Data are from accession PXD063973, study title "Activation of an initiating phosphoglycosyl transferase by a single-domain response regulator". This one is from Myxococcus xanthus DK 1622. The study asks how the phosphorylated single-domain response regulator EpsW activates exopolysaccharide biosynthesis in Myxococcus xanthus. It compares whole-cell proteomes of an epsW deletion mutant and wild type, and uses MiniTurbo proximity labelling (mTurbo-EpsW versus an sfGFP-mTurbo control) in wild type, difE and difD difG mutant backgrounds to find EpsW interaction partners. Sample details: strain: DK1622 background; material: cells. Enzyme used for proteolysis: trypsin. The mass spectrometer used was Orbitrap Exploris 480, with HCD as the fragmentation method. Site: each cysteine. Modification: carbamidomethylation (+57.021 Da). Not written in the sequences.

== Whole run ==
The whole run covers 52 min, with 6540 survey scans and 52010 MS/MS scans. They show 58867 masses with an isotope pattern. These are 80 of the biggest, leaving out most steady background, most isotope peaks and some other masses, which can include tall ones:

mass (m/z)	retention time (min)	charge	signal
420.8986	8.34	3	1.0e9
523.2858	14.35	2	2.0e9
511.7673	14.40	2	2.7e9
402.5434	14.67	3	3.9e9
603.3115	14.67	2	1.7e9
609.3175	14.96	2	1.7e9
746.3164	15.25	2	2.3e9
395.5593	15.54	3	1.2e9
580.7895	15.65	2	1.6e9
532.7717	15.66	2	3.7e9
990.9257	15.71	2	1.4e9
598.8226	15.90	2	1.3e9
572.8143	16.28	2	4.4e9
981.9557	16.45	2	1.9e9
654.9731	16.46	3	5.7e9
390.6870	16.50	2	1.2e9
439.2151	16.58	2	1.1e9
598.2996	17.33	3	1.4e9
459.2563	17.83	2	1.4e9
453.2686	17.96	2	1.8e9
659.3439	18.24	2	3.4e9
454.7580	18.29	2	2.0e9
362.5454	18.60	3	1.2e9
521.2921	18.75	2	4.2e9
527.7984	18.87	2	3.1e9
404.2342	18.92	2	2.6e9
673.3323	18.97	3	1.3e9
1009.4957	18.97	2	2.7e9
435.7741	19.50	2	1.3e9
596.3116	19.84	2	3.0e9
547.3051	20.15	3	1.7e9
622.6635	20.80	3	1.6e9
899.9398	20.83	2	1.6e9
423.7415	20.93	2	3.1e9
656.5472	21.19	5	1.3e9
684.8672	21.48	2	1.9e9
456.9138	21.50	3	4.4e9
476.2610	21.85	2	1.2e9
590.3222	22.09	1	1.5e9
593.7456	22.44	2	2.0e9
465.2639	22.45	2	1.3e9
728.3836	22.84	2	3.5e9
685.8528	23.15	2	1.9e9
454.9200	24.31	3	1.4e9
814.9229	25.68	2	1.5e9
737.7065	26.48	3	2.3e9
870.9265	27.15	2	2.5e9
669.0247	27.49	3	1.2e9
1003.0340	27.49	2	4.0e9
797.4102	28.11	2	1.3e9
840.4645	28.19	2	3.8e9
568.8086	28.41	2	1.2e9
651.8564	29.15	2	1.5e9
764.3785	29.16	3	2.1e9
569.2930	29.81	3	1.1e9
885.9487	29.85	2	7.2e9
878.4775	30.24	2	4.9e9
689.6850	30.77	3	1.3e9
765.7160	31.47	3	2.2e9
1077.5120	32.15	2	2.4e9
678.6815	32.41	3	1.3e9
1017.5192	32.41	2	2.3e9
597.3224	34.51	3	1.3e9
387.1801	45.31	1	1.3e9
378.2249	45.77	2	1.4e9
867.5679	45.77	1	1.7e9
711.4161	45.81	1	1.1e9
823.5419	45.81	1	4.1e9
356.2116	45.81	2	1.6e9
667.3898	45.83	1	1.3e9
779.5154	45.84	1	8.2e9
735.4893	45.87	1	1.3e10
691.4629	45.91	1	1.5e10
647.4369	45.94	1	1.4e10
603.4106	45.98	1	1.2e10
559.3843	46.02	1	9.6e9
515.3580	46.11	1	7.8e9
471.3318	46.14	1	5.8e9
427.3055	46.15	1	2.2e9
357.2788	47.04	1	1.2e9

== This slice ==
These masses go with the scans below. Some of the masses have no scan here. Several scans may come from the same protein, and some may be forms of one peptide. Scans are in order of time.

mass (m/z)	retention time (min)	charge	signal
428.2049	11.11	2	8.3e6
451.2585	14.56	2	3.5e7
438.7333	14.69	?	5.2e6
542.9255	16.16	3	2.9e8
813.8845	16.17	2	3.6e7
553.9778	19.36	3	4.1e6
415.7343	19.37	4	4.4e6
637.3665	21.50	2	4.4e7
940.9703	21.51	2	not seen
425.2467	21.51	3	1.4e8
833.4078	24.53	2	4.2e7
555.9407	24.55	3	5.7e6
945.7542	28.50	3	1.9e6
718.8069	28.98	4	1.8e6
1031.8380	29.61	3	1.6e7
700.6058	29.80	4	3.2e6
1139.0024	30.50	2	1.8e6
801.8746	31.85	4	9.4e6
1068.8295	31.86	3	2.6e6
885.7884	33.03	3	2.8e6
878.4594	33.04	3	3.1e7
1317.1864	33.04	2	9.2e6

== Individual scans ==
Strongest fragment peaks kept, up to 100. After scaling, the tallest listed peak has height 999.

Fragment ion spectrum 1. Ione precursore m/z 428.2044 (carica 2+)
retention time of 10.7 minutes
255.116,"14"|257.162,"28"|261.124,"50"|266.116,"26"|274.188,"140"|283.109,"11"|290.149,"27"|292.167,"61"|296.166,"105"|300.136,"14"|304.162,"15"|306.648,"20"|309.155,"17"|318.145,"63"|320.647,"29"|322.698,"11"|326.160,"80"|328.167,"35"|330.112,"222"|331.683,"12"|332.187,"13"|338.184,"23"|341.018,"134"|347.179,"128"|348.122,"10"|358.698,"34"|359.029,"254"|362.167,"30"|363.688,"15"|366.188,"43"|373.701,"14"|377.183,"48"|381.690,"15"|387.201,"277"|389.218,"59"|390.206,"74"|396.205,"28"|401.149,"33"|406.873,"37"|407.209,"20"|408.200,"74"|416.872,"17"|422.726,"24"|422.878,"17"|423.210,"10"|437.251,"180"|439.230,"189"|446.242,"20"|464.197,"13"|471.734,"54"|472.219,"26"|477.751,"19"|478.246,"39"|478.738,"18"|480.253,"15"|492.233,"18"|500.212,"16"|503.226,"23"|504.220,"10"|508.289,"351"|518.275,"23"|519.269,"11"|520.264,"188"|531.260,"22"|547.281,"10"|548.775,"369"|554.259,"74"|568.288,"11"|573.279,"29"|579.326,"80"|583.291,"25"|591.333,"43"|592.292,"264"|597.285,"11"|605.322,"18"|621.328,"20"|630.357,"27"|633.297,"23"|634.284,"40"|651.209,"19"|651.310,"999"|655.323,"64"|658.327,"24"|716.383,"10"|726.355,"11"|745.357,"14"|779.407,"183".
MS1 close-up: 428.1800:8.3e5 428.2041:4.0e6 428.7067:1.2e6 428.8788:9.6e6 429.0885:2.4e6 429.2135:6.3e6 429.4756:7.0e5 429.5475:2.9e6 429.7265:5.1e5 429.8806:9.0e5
Peptide call: EAM[Oxidation]AYVR
Match confidence: very strong
Alternatives: none
From: 2-oxoisovalerate dehydrogenase subunit alpha (MXAN_4564, Q1D3P1)
Explained peaks:
y2: 274.188
y3: 437.251
y4: 508.289
y5: 655.323
y5^2: 328.167
y6: 726.355
y6^2: 363.688
b3: 348.122
y2-NH3: 257.162
y5-CH4SO^2: 296.166
y6-CH4SO^2: 331.683
b3-H2O: 330.112
b4-H2O: 401.149
p-CH4SO^2: 396.205
Probable co-eluting peptide: TSGPYKPDTYR [z=3] - y2 338.184, y3 439.230, y4 554.259, y5 651.310, y6 779.407

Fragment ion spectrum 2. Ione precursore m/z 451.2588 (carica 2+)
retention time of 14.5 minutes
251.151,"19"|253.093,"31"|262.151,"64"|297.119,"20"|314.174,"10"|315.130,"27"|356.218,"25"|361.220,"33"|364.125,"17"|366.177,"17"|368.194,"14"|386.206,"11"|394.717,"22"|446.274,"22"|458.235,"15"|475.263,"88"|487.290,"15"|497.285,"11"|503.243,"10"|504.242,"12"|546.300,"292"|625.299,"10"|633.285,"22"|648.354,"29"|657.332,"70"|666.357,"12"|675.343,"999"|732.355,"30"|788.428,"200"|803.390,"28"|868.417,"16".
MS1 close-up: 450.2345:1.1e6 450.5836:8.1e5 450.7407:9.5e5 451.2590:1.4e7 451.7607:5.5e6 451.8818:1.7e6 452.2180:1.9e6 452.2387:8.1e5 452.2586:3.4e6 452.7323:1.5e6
Peptide call: LLEANVSR
Match confidence: very strong
Alternatives: none
From: 2-oxoisovalerate dehydrogenase subunit alpha (MXAN_4564, Q1D3P1)
Explained peaks:
y2: 262.151
y3: 361.220
y4: 475.263
y5: 546.300
y6: 675.343
y7: 788.428
y7^2: 394.717
b3: 356.218
y4-NH3: 458.235
y6-H2O: 657.332
y7-NH3^2: 386.206
int(EAN-H2O): 297.119
int(LEA): 314.174
int(EAN): 315.130

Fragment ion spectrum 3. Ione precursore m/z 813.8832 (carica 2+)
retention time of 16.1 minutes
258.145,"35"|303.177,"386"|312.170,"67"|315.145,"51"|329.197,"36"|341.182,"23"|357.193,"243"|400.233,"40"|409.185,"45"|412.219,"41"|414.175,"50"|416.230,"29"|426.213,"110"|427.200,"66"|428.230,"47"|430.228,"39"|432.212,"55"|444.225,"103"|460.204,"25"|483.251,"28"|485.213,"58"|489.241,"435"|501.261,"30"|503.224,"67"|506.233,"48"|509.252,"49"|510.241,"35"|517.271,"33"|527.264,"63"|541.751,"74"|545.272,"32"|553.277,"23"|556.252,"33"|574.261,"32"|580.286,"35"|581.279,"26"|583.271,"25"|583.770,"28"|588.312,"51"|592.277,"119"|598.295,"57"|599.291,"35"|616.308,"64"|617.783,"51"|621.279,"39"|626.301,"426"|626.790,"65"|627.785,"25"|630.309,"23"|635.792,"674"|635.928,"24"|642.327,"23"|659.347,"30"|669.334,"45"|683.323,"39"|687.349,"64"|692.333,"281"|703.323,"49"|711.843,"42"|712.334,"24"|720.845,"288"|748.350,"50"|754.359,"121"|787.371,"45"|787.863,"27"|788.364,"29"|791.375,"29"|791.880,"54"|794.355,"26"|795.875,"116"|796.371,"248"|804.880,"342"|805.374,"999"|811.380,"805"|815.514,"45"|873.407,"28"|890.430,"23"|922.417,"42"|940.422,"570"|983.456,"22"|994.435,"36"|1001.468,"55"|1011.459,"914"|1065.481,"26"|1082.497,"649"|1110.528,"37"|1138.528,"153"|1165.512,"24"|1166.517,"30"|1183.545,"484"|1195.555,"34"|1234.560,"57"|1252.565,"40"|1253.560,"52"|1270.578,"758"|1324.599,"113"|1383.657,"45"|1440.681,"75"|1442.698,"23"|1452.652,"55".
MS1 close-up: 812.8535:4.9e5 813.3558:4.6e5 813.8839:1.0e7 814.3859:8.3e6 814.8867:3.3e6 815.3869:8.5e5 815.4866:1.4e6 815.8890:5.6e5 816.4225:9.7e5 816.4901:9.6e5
Peptide call: WGISTAAEGQHGEQR
Match confidence: very strong
Alternatives: none
From: 2-oxoisovalerate dehydrogenase subunit alpha (MXAN_4564, Q1D3P1)
Explained peaks:
y2: 303.177
y4: 489.241
y5: 626.301
y6: 754.359
y7: 811.380
y8: 940.422
y9: 1011.459
y9^2: 506.233
y10: 1082.497
y10^2: 541.751
y11: 1183.545
y11^2: 592.277
y12: 1270.578
y12^2: 635.792
y13: 1383.657
y13^2: 692.333
y14: 1440.681
y14^2: 720.845
b3: 357.193
b4: 444.225
b5: 545.272
b6: 616.308
b7: 687.349
b9: 873.407
b10: 1001.468
b11: 1138.528
b12: 1195.555
b13: 1324.599
b14: 1452.652
y7-NH3: 794.355
y8-H2O: 922.417
y9-NH3: 994.435
y11-NH3: 1166.517
y11-H2O^2: 583.271
y12-H2O: 1252.565
y12-NH3: 1253.560
y12-H2O^2: 626.790
y13-H2O^2: 683.323
y14-H2O^2: 711.843
y14-NH3^2: 712.334
b4-H2O: 426.213
b5-H2O: 527.264
b6-H2O: 598.295
b7-H2O: 669.334
b10-H2O: 983.456
a3: 329.197
a4: 416.230
a6: 588.312
a7: 659.347
a11: 1110.528
p-H2O^2: 804.880
p-NH3^2: 805.374
int(GIS): 258.145
y11-H2O^2 M+1: 583.770

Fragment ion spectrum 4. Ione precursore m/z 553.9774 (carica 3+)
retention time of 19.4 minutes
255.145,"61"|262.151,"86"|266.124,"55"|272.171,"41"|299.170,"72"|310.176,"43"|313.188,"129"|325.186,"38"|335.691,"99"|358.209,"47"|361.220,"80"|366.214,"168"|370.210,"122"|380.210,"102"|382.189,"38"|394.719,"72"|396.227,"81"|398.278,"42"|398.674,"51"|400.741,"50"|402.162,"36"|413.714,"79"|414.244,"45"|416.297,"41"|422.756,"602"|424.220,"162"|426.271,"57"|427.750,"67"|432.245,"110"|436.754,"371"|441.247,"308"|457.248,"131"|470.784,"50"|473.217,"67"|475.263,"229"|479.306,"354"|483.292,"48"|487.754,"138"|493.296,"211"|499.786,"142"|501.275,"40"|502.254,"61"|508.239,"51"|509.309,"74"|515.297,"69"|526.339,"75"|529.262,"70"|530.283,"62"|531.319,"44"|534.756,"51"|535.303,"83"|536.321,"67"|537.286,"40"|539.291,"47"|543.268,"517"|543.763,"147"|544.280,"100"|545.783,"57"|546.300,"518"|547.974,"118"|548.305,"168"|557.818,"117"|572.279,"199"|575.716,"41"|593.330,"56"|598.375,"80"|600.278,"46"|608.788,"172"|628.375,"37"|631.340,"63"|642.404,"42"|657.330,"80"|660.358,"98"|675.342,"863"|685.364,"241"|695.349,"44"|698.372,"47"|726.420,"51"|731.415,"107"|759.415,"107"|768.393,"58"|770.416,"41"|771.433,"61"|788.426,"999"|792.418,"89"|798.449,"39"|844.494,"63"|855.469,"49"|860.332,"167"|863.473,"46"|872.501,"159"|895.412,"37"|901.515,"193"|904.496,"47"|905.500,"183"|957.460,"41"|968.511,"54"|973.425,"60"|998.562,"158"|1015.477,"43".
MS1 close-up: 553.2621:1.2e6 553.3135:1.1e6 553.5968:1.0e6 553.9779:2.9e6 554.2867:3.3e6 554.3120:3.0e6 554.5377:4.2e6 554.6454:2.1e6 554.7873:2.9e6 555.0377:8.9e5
Against scan 2, the neutral mass is about 758.41 Da heavier. Shared peaks include scan 2's y2, y3, y4, y5, y6, y7 and y7^2.
Peptide call: TERKPFLLEANVSR
Match confidence: very strong
Alternatives: none
From: 2-oxoisovalerate dehydrogenase subunit alpha (MXAN_4564, Q1D3P1)
Explained peaks:
y2: 262.151
y3: 361.220
y4: 475.263
y5: 546.300
y6: 675.342
y7: 788.426
y7^2: 394.719
y8: 901.515
b4: 515.297
b6: 759.415
b6^2: 380.210
b7: 872.501
b7^2: 436.754
b8^2: 493.296
b9^2: 557.818
b10^2: 593.330
y4-H2O: 457.248
y6-H2O: 657.330
y7-H2O: 770.416
y13-NH3^2: 771.433
b7-NH3: 855.469
b7-H2O^2: 427.750
p-H2O^3: 547.974
p-NH3^3: 548.305
int(ERK): 414.244
Probable co-eluting peptide: LNHHPVQMQMPIGAEDRLK [z=4] - y3 416.297, b4 502.254, b6 698.372, y9 998.562

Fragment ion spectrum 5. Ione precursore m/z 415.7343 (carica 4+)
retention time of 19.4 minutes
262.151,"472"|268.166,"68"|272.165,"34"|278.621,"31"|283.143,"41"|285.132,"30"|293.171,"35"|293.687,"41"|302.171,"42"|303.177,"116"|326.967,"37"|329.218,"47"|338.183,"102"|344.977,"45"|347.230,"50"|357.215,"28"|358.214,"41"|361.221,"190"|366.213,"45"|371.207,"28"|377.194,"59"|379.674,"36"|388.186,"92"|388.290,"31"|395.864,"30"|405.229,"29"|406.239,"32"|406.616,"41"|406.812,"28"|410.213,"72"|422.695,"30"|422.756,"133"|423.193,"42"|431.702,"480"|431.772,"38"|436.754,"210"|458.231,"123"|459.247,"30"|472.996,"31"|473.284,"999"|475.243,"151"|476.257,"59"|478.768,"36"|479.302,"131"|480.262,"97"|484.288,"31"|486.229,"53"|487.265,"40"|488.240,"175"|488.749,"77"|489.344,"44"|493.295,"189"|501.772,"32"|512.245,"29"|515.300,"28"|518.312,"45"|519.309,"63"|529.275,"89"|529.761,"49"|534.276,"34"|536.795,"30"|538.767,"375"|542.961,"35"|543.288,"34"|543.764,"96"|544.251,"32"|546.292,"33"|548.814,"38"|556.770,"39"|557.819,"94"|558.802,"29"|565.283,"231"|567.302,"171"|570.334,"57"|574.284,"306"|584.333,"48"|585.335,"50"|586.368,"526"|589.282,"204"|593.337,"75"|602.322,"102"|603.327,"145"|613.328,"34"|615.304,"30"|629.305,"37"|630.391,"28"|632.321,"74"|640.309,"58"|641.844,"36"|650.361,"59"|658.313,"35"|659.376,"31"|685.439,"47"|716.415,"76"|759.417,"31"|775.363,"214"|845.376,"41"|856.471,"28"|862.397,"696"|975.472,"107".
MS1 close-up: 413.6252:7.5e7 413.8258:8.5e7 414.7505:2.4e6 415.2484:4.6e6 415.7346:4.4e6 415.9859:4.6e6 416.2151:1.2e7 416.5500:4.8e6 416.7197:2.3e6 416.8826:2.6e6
The same neutral mass as scan 4, in a different charge state and at about the same time. Shared peaks include scan 4's b4, b6, b7^2, b8^2, b9^2, b10^2, y2 and y3.
Peptide call: TERKPFLLEANVSR
Match confidence: very strong
Alternatives: none
From: 2-oxoisovalerate dehydrogenase subunit alpha (MXAN_4564, Q1D3P1)
Explained peaks:
y2: 262.151
y3: 361.221
y12^4: 358.214
b4: 515.300
b6: 759.417
b7^2: 436.754
b8^2: 493.295
b9^2: 557.819
b10^2: 593.337
b11^2: 650.361
y4-NH3: 458.231
y5-NH3: 529.275
y6-NH3: 658.313
b6-H2O^2: 371.207
b8-H2O^2: 484.288
b9-H2O^2: 548.814
b10-H2O^2: 584.333
b11-NH3^2: 641.844

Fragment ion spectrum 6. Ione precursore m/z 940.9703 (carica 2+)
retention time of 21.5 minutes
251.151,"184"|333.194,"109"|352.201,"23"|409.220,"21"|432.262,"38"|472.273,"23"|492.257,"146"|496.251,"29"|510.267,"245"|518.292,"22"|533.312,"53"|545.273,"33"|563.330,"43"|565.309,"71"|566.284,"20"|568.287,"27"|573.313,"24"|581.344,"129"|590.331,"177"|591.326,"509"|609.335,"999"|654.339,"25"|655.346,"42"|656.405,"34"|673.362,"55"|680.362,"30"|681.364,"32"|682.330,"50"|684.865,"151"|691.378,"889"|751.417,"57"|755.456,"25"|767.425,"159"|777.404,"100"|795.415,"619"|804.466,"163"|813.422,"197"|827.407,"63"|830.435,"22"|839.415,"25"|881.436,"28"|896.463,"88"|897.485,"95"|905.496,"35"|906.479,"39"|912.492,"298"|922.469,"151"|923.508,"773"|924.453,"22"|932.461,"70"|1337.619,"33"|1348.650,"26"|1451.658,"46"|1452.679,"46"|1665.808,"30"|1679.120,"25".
Peptide call: SKTINGNDAVEAYTELR
Match confidence: strong
Alternatives: none
From: 2-oxoisovalerate dehydrogenase subunit alpha (MXAN_4564, Q1D3P1)
Explained peaks:
y4: 518.292
y5: 681.364
y7: 881.436
y12: 1337.619
y13: 1451.658
y15: 1665.808
b13^2: 682.330
p-NH3^2: 932.461

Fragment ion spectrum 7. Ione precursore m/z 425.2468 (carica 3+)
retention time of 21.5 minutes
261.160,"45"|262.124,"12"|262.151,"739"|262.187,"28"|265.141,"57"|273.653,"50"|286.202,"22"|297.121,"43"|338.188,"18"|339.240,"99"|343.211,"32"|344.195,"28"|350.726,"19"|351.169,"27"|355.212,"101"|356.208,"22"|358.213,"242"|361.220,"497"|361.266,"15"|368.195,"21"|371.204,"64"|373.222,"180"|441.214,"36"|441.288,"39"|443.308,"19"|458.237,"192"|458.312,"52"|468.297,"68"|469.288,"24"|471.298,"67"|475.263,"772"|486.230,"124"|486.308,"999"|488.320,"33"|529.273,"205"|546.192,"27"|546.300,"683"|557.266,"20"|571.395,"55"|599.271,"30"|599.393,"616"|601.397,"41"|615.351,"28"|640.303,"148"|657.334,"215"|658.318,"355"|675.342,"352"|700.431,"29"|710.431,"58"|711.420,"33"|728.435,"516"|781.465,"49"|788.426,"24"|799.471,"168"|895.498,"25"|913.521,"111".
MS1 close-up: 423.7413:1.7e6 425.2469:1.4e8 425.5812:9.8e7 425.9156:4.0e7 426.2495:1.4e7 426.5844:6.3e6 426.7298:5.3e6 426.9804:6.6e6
Relative to scan 2, this peptide measures about 372.22 Da heavier. Recurring here: that scan's y2, y3, y4, y5, y6 and y7. Shifted by that mass: scan 2's b3 to 728.435 (b6 here).
Peptide call: KPFLLEANVSR
Match confidence: very strong
Alternatives: none
From: 2-oxoisovalerate dehydrogenase subunit alpha (MXAN_4564, Q1D3P1)
Explained peaks:
y2: 262.151
y3: 361.220
y4: 475.263
y5: 546.300
y5^2: 273.653
y6: 675.342
y7: 788.426
b3: 373.222
b4: 486.308
b5: 599.393
b6: 728.435
b7: 799.471
b8: 913.521
y3-H2O: 343.211
y3-NH3: 344.195
y4-NH3: 458.237
y5-NH3: 529.273
y5-NH3^2: 265.141
y6-H2O: 657.334
y6-NH3: 658.318
b3-H2O: 355.212
b4-H2O: 468.297
b6-H2O: 710.431
b6-NH3^2: 356.208
b7-H2O: 781.465
b8-H2O: 895.498
a4: 458.312
a5: 571.395
int(FL): 261.160
int(PFL): 358.213
int(PFLL): 471.298

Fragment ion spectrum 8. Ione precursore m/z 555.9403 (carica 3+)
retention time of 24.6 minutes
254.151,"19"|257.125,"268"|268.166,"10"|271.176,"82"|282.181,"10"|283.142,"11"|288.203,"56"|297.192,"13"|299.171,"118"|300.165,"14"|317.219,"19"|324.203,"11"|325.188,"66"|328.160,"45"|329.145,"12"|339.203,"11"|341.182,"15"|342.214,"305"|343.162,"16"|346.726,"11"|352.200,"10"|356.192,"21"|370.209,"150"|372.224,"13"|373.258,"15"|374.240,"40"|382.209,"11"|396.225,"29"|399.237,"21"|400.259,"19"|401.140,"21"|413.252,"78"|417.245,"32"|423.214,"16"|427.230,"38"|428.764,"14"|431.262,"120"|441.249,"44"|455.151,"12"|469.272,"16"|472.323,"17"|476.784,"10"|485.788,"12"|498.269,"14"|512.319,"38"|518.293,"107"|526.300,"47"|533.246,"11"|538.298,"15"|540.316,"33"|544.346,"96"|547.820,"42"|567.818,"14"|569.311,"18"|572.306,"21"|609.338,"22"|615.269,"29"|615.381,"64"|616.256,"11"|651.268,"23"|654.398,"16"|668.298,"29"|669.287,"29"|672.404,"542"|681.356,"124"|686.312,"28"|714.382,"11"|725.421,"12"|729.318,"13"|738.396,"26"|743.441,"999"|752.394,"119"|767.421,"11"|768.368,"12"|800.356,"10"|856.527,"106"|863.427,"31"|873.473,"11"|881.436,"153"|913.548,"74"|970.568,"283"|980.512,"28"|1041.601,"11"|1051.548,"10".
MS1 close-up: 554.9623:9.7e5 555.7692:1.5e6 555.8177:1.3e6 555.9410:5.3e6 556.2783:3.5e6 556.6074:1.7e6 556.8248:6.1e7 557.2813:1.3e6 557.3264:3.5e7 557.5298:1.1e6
Against scan 6, this peptide measures about 215.13 Da lighter. The peaks in common include that scan's y4, y5 and y7.
Peptide call: TINGNDAVEAYTELR
Match confidence: very strong
Alternatives: none
From: 2-oxoisovalerate dehydrogenase subunit alpha (MXAN_4564, Q1D3P1)
Explained peaks:
y2: 288.203
y3: 417.245
y4: 518.293
y5: 681.356
y5^2: 341.182
y6: 752.394
y7: 881.436
y8: 980.512
y9: 1051.548
b6: 615.269
b7: 686.312
y2-NH3: 271.176
y3-H2O: 399.237
y7-H2O: 863.427
b7-H2O: 668.298
b7-NH3: 669.287
Probable co-eluting peptide: AAGGIAGALGGIGK [z=2] - b4 257.125, y3 317.219, b5 370.209, y4 374.240, y5 431.262, b6 441.249, b7 498.269, y6 544.346, y7 615.381, y8 672.404, y9 743.441, y10 856.527, y11 913.548, y12 970.568, y13 1041.601

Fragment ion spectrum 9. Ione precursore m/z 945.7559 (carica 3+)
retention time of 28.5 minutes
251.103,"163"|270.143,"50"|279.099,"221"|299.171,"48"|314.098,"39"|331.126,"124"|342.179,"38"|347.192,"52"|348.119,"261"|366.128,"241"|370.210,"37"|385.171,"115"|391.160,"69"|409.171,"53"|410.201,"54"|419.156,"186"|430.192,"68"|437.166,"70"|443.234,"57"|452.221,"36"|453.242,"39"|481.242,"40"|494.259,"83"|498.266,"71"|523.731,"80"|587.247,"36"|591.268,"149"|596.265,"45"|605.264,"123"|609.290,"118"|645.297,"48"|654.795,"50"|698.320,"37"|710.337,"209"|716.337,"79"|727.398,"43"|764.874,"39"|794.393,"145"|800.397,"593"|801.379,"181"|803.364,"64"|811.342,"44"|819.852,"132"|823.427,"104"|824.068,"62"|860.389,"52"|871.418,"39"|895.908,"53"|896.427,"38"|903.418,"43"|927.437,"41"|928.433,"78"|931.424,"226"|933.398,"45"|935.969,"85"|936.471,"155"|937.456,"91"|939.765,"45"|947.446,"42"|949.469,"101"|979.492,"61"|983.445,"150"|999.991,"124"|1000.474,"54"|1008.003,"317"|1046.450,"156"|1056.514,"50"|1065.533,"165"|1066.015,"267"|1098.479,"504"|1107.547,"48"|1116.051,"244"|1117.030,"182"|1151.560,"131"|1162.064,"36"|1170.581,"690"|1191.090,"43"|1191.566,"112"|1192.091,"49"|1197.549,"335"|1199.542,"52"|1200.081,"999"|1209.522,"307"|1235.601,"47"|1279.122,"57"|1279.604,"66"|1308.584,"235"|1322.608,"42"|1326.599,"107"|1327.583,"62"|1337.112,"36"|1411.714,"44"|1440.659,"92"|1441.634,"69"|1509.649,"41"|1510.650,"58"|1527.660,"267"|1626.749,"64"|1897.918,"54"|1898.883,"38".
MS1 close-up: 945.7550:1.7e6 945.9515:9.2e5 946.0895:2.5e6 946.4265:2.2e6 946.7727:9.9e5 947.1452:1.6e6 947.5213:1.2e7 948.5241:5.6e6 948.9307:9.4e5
Peptide call: LYGHSSASGAN[Deamidated]YVSNEVDCLTDFEAK
Match confidence: very strong
Alternatives: none
From: 2-oxoisovalerate dehydrogenase subunit alpha (MXAN_4564, Q1D3P1)
Explained peaks:
y3: 347.192
y4: 494.259
y5: 609.290
y6: 710.337
y7: 823.427
y8: 983.445
y9: 1098.479
y10: 1197.549
y11: 1326.599
y12: 1440.659
y13: 1527.660
y14: 1626.749
b6: 645.297
b7: 716.337
b8: 803.364
b9: 860.389
b10: 931.424
b11: 1046.450
b11^2: 523.731
b12: 1209.522
b12^2: 605.264
b13: 1308.584
b13^2: 654.795
b14^2: 698.320
b15: 1509.649
b16^2: 819.852
y5-H2O: 591.268
y13-NH3: 1510.650
b12-H2O^2: 596.265
b16-NH3^2: 811.342
p-H2O^3: 939.765
int(SNE): 331.126
int(VSNE): 430.192

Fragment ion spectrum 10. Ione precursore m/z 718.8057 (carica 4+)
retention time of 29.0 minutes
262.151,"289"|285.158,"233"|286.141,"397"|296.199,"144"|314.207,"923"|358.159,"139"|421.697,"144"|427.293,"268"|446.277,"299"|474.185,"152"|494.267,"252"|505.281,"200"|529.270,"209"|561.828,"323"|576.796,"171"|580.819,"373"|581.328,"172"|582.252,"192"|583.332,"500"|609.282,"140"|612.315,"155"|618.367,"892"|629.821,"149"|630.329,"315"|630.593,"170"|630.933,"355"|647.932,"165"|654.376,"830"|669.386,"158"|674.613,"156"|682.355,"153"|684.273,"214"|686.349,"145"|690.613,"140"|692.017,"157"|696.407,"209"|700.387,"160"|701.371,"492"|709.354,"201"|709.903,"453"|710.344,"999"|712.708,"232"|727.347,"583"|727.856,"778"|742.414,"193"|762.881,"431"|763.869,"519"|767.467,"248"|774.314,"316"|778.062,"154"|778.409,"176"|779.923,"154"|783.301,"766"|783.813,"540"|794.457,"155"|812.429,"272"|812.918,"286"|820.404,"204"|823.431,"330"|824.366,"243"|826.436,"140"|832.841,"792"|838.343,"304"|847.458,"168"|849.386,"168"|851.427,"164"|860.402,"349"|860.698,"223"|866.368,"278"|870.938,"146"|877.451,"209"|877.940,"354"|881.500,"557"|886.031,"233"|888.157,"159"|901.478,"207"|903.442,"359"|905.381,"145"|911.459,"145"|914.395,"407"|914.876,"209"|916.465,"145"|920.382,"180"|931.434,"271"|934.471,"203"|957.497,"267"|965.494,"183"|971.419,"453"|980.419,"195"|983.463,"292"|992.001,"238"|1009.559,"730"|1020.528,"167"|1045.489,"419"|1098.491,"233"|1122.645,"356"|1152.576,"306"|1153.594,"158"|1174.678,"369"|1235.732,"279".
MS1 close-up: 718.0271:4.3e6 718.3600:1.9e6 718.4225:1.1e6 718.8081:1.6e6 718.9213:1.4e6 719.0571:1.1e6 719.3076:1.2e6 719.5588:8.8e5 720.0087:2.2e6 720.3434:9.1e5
Compared with scan 9, the neutral mass is about 36.95 Da heavier. Recurring here: scan 9's b9, b10, y4, y5, y6, y7, y8 and y9. Shifted by that mass, divided by the ion's charge: that scan's b16^2 to 838.343.
Peptide call: LYGHSSASGANYVSNEVDCLTDFEAK with a calcium ion in place of two protons (+37.947 Da) (unlocalised)
Match confidence: strong
Alternatives: none
From: 2-oxoisovalerate dehydrogenase subunit alpha (MXAN_4564, Q1D3P1)
Explained peaks:
y4: 494.267
y5: 609.282
y6: 710.344
y7: 823.431
y8: 983.463
y9: 1098.491
y13^2: 783.301
y14^2: 832.841
y15^2: 914.395
y16^2: 971.419
y25^3: 920.382
b9: 860.402
b10: 931.434
b11: 1045.489
b16^2: 838.343
y13-H2O^2: 774.314
y15-H2O^2: 905.381
b9-H2O^2: 421.697
a10: 903.442

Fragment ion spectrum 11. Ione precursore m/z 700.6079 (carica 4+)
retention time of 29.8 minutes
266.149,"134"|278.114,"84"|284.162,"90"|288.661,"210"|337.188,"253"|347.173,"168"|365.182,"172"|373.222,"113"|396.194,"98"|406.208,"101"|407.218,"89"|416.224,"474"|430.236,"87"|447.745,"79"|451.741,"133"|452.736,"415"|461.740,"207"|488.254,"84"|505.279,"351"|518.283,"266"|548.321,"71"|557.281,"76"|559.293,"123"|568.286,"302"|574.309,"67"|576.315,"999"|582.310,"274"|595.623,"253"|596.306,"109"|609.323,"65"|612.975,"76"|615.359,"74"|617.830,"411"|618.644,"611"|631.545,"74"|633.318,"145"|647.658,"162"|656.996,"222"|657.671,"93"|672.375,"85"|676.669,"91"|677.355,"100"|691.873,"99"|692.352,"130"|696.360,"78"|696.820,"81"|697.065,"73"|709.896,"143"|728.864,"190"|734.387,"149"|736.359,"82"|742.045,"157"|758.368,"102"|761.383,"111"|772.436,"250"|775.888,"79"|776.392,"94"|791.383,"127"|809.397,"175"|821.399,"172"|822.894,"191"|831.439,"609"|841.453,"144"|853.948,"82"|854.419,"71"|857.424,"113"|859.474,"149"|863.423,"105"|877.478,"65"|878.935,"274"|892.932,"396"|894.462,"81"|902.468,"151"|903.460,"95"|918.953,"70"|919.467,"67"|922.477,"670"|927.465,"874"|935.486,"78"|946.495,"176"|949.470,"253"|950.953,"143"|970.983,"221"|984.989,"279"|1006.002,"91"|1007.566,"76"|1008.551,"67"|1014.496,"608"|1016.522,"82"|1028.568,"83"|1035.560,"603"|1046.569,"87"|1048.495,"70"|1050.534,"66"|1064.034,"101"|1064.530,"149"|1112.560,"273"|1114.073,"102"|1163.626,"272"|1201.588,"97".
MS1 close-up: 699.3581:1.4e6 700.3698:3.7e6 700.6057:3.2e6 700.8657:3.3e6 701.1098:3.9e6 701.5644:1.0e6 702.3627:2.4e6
Peptide call: KYNVAPVSSPIEVQYAIAPGTAMVQK + a calcium ion in place of two protons (+37.947 Da) (site open)
Match confidence: strong
Alternatives: none
From: 2-oxoisovalerate dehydrogenase subunit alpha (MXAN_4564, Q1D3P1)
Explained peaks:
y6: 677.355
y7: 734.387
y8: 831.439
y8^2: 416.224
y9: 902.468
y9^2: 451.741
y16^2: 878.935
y17^2: 927.465
y18^2: 970.983
y19^2: 1014.496
y20^2: 1064.034
b3: 406.208
b4: 505.279
b5: 576.315
b5^2: 288.661
b6^2: 337.188
b7: 772.436
b8: 859.474
b8^2: 430.236
b9: 946.495
b14^2: 775.888
b15^2: 857.424
b16^2: 892.932
b17^2: 949.470
b18^2: 984.989
b21^2: 1112.560
y8-H2O^2: 407.218
y17-NH3^2: 918.953
b4-NH3: 488.254
b5-NH3: 559.293
b8-H2O: 841.453
a5: 548.321
p-NH3^4: 696.360
int(PVS-H2O): 266.149
int(YN): 278.114
int(PVS): 284.162
b14^2 M+1: 776.392
y20^2 M+1: 1064.530

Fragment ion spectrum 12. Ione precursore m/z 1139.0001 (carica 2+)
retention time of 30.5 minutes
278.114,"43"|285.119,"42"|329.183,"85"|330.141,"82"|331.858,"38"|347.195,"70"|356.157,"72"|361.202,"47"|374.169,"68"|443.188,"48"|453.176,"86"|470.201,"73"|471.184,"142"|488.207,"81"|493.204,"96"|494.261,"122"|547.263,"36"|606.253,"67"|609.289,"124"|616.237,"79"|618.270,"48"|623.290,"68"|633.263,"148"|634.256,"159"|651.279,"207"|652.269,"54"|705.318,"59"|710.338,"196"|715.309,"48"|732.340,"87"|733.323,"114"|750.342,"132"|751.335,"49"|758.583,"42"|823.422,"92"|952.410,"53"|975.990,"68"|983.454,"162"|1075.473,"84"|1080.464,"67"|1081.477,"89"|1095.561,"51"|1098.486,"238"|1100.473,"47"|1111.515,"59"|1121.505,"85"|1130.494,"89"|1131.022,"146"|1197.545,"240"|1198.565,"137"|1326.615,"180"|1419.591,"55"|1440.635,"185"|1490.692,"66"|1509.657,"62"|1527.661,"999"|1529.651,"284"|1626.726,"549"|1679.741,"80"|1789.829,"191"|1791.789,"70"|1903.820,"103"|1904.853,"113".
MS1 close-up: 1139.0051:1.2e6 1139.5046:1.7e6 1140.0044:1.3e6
Relative to scan 9, the neutral mass is about 558.26 Da lighter. The peaks in common include that scan's y6, y7, y8, y9, y10, y12, y13 and y14.
Peptide call: SASGANYVSNEVDCLTDFEAK
Match confidence: very strong
Alternatives: none
From: 2-oxoisovalerate dehydrogenase subunit alpha (MXAN_4564, Q1D3P1)
Explained peaks:
y3: 347.195
y4: 494.261
y5: 609.289
y6: 710.338
y7: 823.422
y8: 983.454
y9: 1098.486
y10: 1197.545
y12: 1440.635
y13: 1527.661
y14: 1626.726
y15: 1789.829
y16: 1903.820
y16^2: 952.410
b5: 374.169
b6: 488.207
b7: 651.279
b8: 750.342
b11: 1080.464
y3-H2O: 329.183
y13-H2O: 1509.657
b4-H2O: 285.119
b5-H2O: 356.157
b6-H2O: 470.201
b6-NH3: 471.184
b7-H2O: 633.263
b7-NH3: 634.256
b8-H2O: 732.340
b8-NH3: 733.323
p-NH3^2: 1130.494
int(NY): 278.114
int(SGAN): 330.141
b11 M+1: 1081.477

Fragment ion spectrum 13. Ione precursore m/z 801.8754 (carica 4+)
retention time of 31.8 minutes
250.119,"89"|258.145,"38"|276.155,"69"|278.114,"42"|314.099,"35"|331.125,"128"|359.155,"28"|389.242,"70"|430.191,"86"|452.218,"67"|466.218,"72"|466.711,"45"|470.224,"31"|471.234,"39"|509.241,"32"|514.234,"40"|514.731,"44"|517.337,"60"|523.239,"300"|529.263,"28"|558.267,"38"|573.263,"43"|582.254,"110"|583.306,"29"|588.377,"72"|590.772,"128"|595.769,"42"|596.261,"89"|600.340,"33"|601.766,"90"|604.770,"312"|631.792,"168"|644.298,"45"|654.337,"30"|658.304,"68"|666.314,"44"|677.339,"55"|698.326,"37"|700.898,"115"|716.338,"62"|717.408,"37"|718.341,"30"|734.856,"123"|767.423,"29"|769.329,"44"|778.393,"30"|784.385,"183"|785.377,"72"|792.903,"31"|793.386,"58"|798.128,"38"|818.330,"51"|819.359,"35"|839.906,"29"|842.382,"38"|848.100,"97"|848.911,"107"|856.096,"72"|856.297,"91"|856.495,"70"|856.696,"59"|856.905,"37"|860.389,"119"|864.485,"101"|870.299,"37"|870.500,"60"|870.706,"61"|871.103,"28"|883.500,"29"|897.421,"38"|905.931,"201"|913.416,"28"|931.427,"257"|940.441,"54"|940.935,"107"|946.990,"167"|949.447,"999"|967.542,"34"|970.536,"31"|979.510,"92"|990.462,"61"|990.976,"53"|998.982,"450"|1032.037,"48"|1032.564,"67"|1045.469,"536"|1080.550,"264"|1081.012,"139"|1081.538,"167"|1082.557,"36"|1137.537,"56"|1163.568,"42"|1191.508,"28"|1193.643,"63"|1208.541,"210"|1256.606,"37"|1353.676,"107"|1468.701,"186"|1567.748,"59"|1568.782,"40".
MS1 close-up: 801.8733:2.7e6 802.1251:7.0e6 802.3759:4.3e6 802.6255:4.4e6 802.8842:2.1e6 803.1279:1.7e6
Compared with scan 10, the neutral mass is about 332.28 Da heavier. Recurring here: that scan's b9, b10 and b11. Shifted by that mass, divided by the ion's charge: scan 10's y13^2 to 949.447 (y16^2 here), y14^2 to 998.982 (y17^2 here), y16^2 to 1137.537 (y19^2 here).
Peptide call: LYGHSSASGANYVSNEVDCLTDFEAKLEK
Match confidence: very strong
Alternatives: none
From: 2-oxoisovalerate dehydrogenase subunit alpha (MXAN_4564, Q1D3P1)
Explained peaks:
y2: 276.155
y3: 389.242
y4: 517.337
y5: 588.377
y6: 717.408
y7: 864.485
y8: 979.510
y9: 1080.550
y10: 1193.643
y11: 1353.676
y11^2: 677.339
y12: 1468.701
y12^2: 734.856
y13: 1567.748
y13^2: 784.385
y14^2: 848.911
y15^2: 905.931
y16^2: 949.447
y17^2: 998.982
y17^3: 666.314
y19^2: 1137.537
b4: 471.234
b5: 558.267
b7: 716.338
b9: 860.389
b10: 931.427
b10^2: 466.218
b11: 1045.469
b11^2: 523.239
b12: 1208.541
b12^2: 604.770
b16^2: 819.359
y2-H2O: 258.145
y14-H2O^2: 839.906
y15-NH3^2: 897.421
y16-H2O^2: 940.441
y16-NH3^2: 940.935
y17-NH3^2: 990.462
b7-H2O: 698.326
b9-H2O: 842.382
b10-H2O: 913.416
b11-H2O^2: 514.234
b11-NH3^2: 514.731
b12-NH3: 1191.508
b12-H2O^2: 595.769
b12-NH3^2: 596.261
int(NY-CO): 250.119
int(NY): 278.114
int(SNE): 331.125
int(VSNE): 430.191

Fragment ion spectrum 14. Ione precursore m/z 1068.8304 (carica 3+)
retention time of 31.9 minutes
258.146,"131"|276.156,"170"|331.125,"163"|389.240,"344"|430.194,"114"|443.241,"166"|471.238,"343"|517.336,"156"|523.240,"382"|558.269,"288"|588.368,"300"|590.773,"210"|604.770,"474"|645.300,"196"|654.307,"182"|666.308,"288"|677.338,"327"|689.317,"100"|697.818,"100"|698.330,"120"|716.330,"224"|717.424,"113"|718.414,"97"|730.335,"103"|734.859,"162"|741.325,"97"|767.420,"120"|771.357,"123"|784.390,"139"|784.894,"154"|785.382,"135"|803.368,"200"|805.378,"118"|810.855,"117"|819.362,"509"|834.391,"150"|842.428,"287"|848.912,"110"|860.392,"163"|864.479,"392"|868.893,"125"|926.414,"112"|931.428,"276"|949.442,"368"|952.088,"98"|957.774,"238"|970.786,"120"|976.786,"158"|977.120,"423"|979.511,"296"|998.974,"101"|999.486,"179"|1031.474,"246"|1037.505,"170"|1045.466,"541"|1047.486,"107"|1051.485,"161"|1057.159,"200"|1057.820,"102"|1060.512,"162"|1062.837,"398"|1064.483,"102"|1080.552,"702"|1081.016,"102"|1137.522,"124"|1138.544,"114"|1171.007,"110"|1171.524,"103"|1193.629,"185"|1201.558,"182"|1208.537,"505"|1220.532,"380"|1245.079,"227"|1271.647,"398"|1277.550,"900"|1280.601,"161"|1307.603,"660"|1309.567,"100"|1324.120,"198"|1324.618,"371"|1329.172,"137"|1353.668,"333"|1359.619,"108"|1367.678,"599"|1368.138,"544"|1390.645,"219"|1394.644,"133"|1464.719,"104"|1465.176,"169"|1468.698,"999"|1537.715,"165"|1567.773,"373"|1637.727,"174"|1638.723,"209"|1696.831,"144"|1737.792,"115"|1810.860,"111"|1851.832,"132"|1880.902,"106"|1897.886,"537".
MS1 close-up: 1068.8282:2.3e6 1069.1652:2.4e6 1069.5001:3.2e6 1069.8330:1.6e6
Same neutral mass as scan 13, at another charge and at about the same time. Shared peaks include scan 13's y12, y12^2, y13, y13^2, y14^2, y16^2, y17^2 and y19^2.
Peptide call: LYGHSSASGANYVSNEVDCLTDFEAKLEK
Match confidence: very strong
Alternatives: none
From: 2-oxoisovalerate dehydrogenase subunit alpha (MXAN_4564, Q1D3P1)
Explained peaks:
y2: 276.156
y3: 389.240
y4: 517.336
y5: 588.368
y6: 717.424
y7: 864.479
y8: 979.511
y9: 1080.552
y10: 1193.629
y11: 1353.668
y11^2: 677.338
y12: 1468.698
y12^2: 734.859
y13: 1567.773
y13^2: 784.390
y14: 1696.831
y14^2: 848.912
y15: 1810.860
y16: 1897.886
y16^2: 949.442
y17^2: 998.974
y19^2: 1137.522
y21^2: 1201.558
y22^2: 1245.079
y23^2: 1280.601
y24^2: 1324.120
y26^3: 957.774
y27^3: 976.786
b4: 471.238
b5: 558.269
b6: 645.300
b7: 716.330
b8: 803.368
b9: 860.392
b10: 931.428
b11: 1045.466
b11^2: 523.240
b12: 1208.537
b12^2: 604.770
b13: 1307.603
b13^2: 654.307
b14: 1394.644
b14^2: 697.818
b16: 1637.727
b16^2: 819.362
b17^2: 868.893
b18: 1851.832
b18^2: 926.414
b22^2: 1171.007
b27^2: 1465.176
y2-H2O: 258.146
y28-NH3^2: 1537.715
b7-H2O: 698.330
b14-NH3^2: 689.317
b16-NH3^2: 810.855
a4: 443.241
p-H2O^3: 1062.837
int(SNE): 331.125
int(VSNE): 430.194
y13^2 M+1: 784.894
y27^3 M+1: 977.120
y24^2 M+1: 1324.618
b16 M+1: 1638.723

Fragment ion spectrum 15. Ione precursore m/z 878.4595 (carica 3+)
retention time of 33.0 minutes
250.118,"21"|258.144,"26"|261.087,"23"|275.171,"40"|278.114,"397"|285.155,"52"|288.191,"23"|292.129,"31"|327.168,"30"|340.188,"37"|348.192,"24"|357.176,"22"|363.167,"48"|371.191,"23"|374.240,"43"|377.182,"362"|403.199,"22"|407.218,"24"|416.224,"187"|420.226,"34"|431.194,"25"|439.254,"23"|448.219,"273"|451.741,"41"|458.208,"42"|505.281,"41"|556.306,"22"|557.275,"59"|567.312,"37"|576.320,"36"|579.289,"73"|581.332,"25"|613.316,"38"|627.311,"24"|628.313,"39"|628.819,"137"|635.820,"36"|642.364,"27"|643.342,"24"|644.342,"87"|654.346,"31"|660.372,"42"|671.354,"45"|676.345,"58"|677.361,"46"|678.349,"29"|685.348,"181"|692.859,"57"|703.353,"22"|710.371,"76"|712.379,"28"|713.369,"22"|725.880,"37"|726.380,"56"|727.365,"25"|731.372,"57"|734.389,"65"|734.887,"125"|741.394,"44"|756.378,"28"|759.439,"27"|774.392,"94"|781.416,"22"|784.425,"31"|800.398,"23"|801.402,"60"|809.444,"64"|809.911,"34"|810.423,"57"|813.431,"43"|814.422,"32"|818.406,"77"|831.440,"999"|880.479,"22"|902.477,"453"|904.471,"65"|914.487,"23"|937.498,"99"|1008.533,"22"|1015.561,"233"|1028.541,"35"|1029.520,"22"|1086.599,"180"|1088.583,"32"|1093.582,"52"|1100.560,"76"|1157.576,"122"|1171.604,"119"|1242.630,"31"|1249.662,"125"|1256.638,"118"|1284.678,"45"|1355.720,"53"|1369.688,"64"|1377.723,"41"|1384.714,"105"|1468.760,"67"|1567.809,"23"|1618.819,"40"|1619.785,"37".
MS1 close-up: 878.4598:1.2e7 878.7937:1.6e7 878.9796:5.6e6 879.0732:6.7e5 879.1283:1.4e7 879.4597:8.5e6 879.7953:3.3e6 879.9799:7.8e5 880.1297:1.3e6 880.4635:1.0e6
Compared with scan 11, this peptide measures about 166.05 Da lighter. Shared peaks include that scan's y6, y7, y8, y8^2, y9 and y9^2.
Peptide call: YNVAPVSSPIEVQYAIAPGTAMVQK
Match confidence: very strong
Alternatives: none
From: 2-oxoisovalerate dehydrogenase subunit alpha (MXAN_4564, Q1D3P1)
Explained peaks:
y2: 275.171
y3: 374.240
y4: 505.281
y5: 576.320
y6: 677.361
y7: 734.389
y8: 831.440
y8^2: 416.224
y9: 902.477
y9^2: 451.741
y10: 1015.561
y11: 1086.599
y12: 1249.662
y13: 1377.723
y21^2: 1093.582
b2: 278.114
b3: 377.182
b4: 448.219
b6: 644.342
b7: 731.372
b8: 818.406
b10: 1028.541
b11: 1157.576
b13: 1384.714
b15: 1618.819
y2-NH3: 258.144
y8-H2O: 813.431
y8-H2O^2: 407.218
b2-NH3: 261.087
b4-NH3: 431.194
b6-NH3: 627.311
b7-H2O: 713.369
b8-H2O: 800.398
a2: 250.118
a4: 420.226
int(NVA): 285.155
int(QY): 292.129
int(APGT): 327.168
int(PIE): 340.188
int(YAI): 348.192
int(EVQ): 357.176
int(QYA): 363.167
int(PVSS): 371.191
int(TAMV): 403.199
int(PIEV): 439.254
int(PGTAM): 458.208
int(PGTAMV): 557.275
int(PIEVQ): 567.312
int(PVSSPI): 581.332
Probable co-eluting peptide: VKEAQSVNEGDVLVVLG [z=2] - y3 288.191, b5 556.306, b6 643.342, b13 1369.688, b14 1468.760

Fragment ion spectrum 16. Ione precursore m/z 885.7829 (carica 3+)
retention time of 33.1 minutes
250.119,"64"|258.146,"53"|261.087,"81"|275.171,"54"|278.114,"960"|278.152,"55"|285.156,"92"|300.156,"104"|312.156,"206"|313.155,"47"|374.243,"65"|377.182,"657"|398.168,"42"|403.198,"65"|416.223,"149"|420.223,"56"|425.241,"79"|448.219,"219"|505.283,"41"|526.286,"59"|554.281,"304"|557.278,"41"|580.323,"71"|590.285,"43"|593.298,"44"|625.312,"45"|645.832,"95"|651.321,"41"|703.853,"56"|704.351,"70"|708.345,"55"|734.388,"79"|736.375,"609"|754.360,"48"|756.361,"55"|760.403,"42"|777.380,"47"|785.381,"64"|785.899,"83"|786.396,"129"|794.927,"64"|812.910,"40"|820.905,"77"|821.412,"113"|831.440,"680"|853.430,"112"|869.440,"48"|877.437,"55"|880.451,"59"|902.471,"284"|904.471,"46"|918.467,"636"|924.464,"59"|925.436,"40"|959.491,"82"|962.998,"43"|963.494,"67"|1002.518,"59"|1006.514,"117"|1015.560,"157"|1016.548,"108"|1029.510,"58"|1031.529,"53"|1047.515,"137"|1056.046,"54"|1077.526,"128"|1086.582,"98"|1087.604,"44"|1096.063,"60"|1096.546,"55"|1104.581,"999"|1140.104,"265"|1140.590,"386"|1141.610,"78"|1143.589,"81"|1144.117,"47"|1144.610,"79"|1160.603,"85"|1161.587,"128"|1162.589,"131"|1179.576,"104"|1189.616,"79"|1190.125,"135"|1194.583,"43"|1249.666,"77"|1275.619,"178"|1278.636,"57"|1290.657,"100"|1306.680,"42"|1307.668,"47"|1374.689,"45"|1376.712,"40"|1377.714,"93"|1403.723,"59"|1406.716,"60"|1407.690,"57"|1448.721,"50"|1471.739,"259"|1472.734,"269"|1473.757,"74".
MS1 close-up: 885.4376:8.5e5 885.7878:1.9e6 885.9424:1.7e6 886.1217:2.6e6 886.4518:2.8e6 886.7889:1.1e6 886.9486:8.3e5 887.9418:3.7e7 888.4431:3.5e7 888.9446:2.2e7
Against scan 15, this peptide measures about 21.97 Da heavier. Shared peaks include that scan's y7, y8, y8^2, y9, y10, y11, y12 and y13. Shifted by that mass, divided by the ion's charge: that scan's y21^2 to 1104.581.
Peptide call: YNVAPVSSPIEVQYAIAPGTAMVQK with a sodium ion in place of a proton (+21.982 Da) (unlocalised)
Match confidence: strong
Alternatives: none
From: 2-oxoisovalerate dehydrogenase subunit alpha (MXAN_4564, Q1D3P1)
Explained peaks:
y2: 275.171
y3: 374.243
y4: 505.283
y7: 734.388
y8: 831.440
y8^2: 416.223
y9: 902.471
y10: 1015.560
y11: 1086.582
y12: 1249.666
y13: 1377.714
y18^2: 962.998
y19^2: 1006.514
y20^2: 1056.046
y21^2: 1104.581
y22^2: 1140.104
y23^2: 1189.616
b2: 278.114
b3: 377.182
b4: 448.219
b11: 1179.576
b12: 1278.636
b13: 1406.716
y2-NH3: 258.146
y20-NH3^2: 1047.515
y21-NH3^2: 1096.063
b2-NH3: 261.087
a2: 250.119
a4: 420.223
int(NVA): 285.156
int(PGTAMV): 557.278
y18^2 M+1: 963.494
y23^2 M+1: 1190.125

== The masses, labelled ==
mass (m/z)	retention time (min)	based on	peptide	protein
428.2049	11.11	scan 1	EAM[Oxidation]AYVR	2-oxoisovalerate dehydrogenase subunit alpha (Q1D3P1)
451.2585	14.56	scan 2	LLEANVSR	2-oxoisovalerate dehydrogenase subunit alpha (Q1D3P1)
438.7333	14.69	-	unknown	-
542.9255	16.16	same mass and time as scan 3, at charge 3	WGISTAAEGQHGEQR	2-oxoisovalerate dehydrogenase subunit alpha (Q1D3P1)
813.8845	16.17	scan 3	WGISTAAEGQHGEQR	2-oxoisovalerate dehydrogenase subunit alpha (Q1D3P1)
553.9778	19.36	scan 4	TERKPFLLEANVSR	2-oxoisovalerate dehydrogenase subunit alpha (Q1D3P1)
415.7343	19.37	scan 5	TERKPFLLEANVSR	2-oxoisovalerate dehydrogenase subunit alpha (Q1D3P1)
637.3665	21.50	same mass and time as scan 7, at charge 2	KPFLLEANVSR	2-oxoisovalerate dehydrogenase subunit alpha (Q1D3P1)
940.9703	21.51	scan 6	SKTINGNDAVEAYTELR	2-oxoisovalerate dehydrogenase subunit alpha (Q1D3P1)
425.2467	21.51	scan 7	KPFLLEANVSR	2-oxoisovalerate dehydrogenase subunit alpha (Q1D3P1)
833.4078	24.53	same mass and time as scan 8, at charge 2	TINGNDAVEAYTELR	2-oxoisovalerate dehydrogenase subunit alpha (Q1D3P1)
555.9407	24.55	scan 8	TINGNDAVEAYTELR	2-oxoisovalerate dehydrogenase subunit alpha (Q1D3P1)
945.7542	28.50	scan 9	LYGHSSASGAN[Deamidated]YVSNEVDCLTDFEAK	2-oxoisovalerate dehydrogenase subunit alpha (Q1D3P1)
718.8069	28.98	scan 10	LYGHSSASGANYVSNEVDCLTDFEAK with a calcium ion in place of two protons (+37.947 Da) (unlocalised)	2-oxoisovalerate dehydrogenase subunit alpha (Q1D3P1)
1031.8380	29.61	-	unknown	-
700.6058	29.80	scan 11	KYNVAPVSSPIEVQYAIAPGTAMVQK with a calcium ion in place of two protons (+37.947 Da); the site is not settled	2-oxoisovalerate dehydrogenase subunit alpha (Q1D3P1)
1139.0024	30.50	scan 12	SASGANYVSNEVDCLTDFEAK	2-oxoisovalerate dehydrogenase subunit alpha (Q1D3P1)
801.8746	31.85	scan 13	LYGHSSASGANYVSNEVDCLTDFEAKLEK	2-oxoisovalerate dehydrogenase subunit alpha (Q1D3P1)
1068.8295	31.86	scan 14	LYGHSSASGANYVSNEVDCLTDFEAKLEK	2-oxoisovalerate dehydrogenase subunit alpha (Q1D3P1)
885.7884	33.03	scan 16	YNVAPVSSPIEVQYAIAPGTAMVQK with a sodium ion in place of a proton (+21.982 Da) (unlocalised)	2-oxoisovalerate dehydrogenase subunit alpha (Q1D3P1)
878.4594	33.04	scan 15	YNVAPVSSPIEVQYAIAPGTAMVQK	2-oxoisovalerate dehydrogenase subunit alpha (Q1D3P1)
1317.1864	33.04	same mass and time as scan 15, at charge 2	YNVAPVSSPIEVQYAIAPGTAMVQK	2-oxoisovalerate dehydrogenase subunit alpha (Q1D3P1)

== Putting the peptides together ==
- Scans 1, 2, 3, 4, 5, 6, 7, 8, 9, 10, 11, 12, 13, 14, 15 and 16: 12 peptides of 2-oxoisovalerate dehydrogenase subunit alpha (MXAN_4564, Q1D3P1). These scans cover residues 125-150, 197-211 and 223-289 of its 336 residues.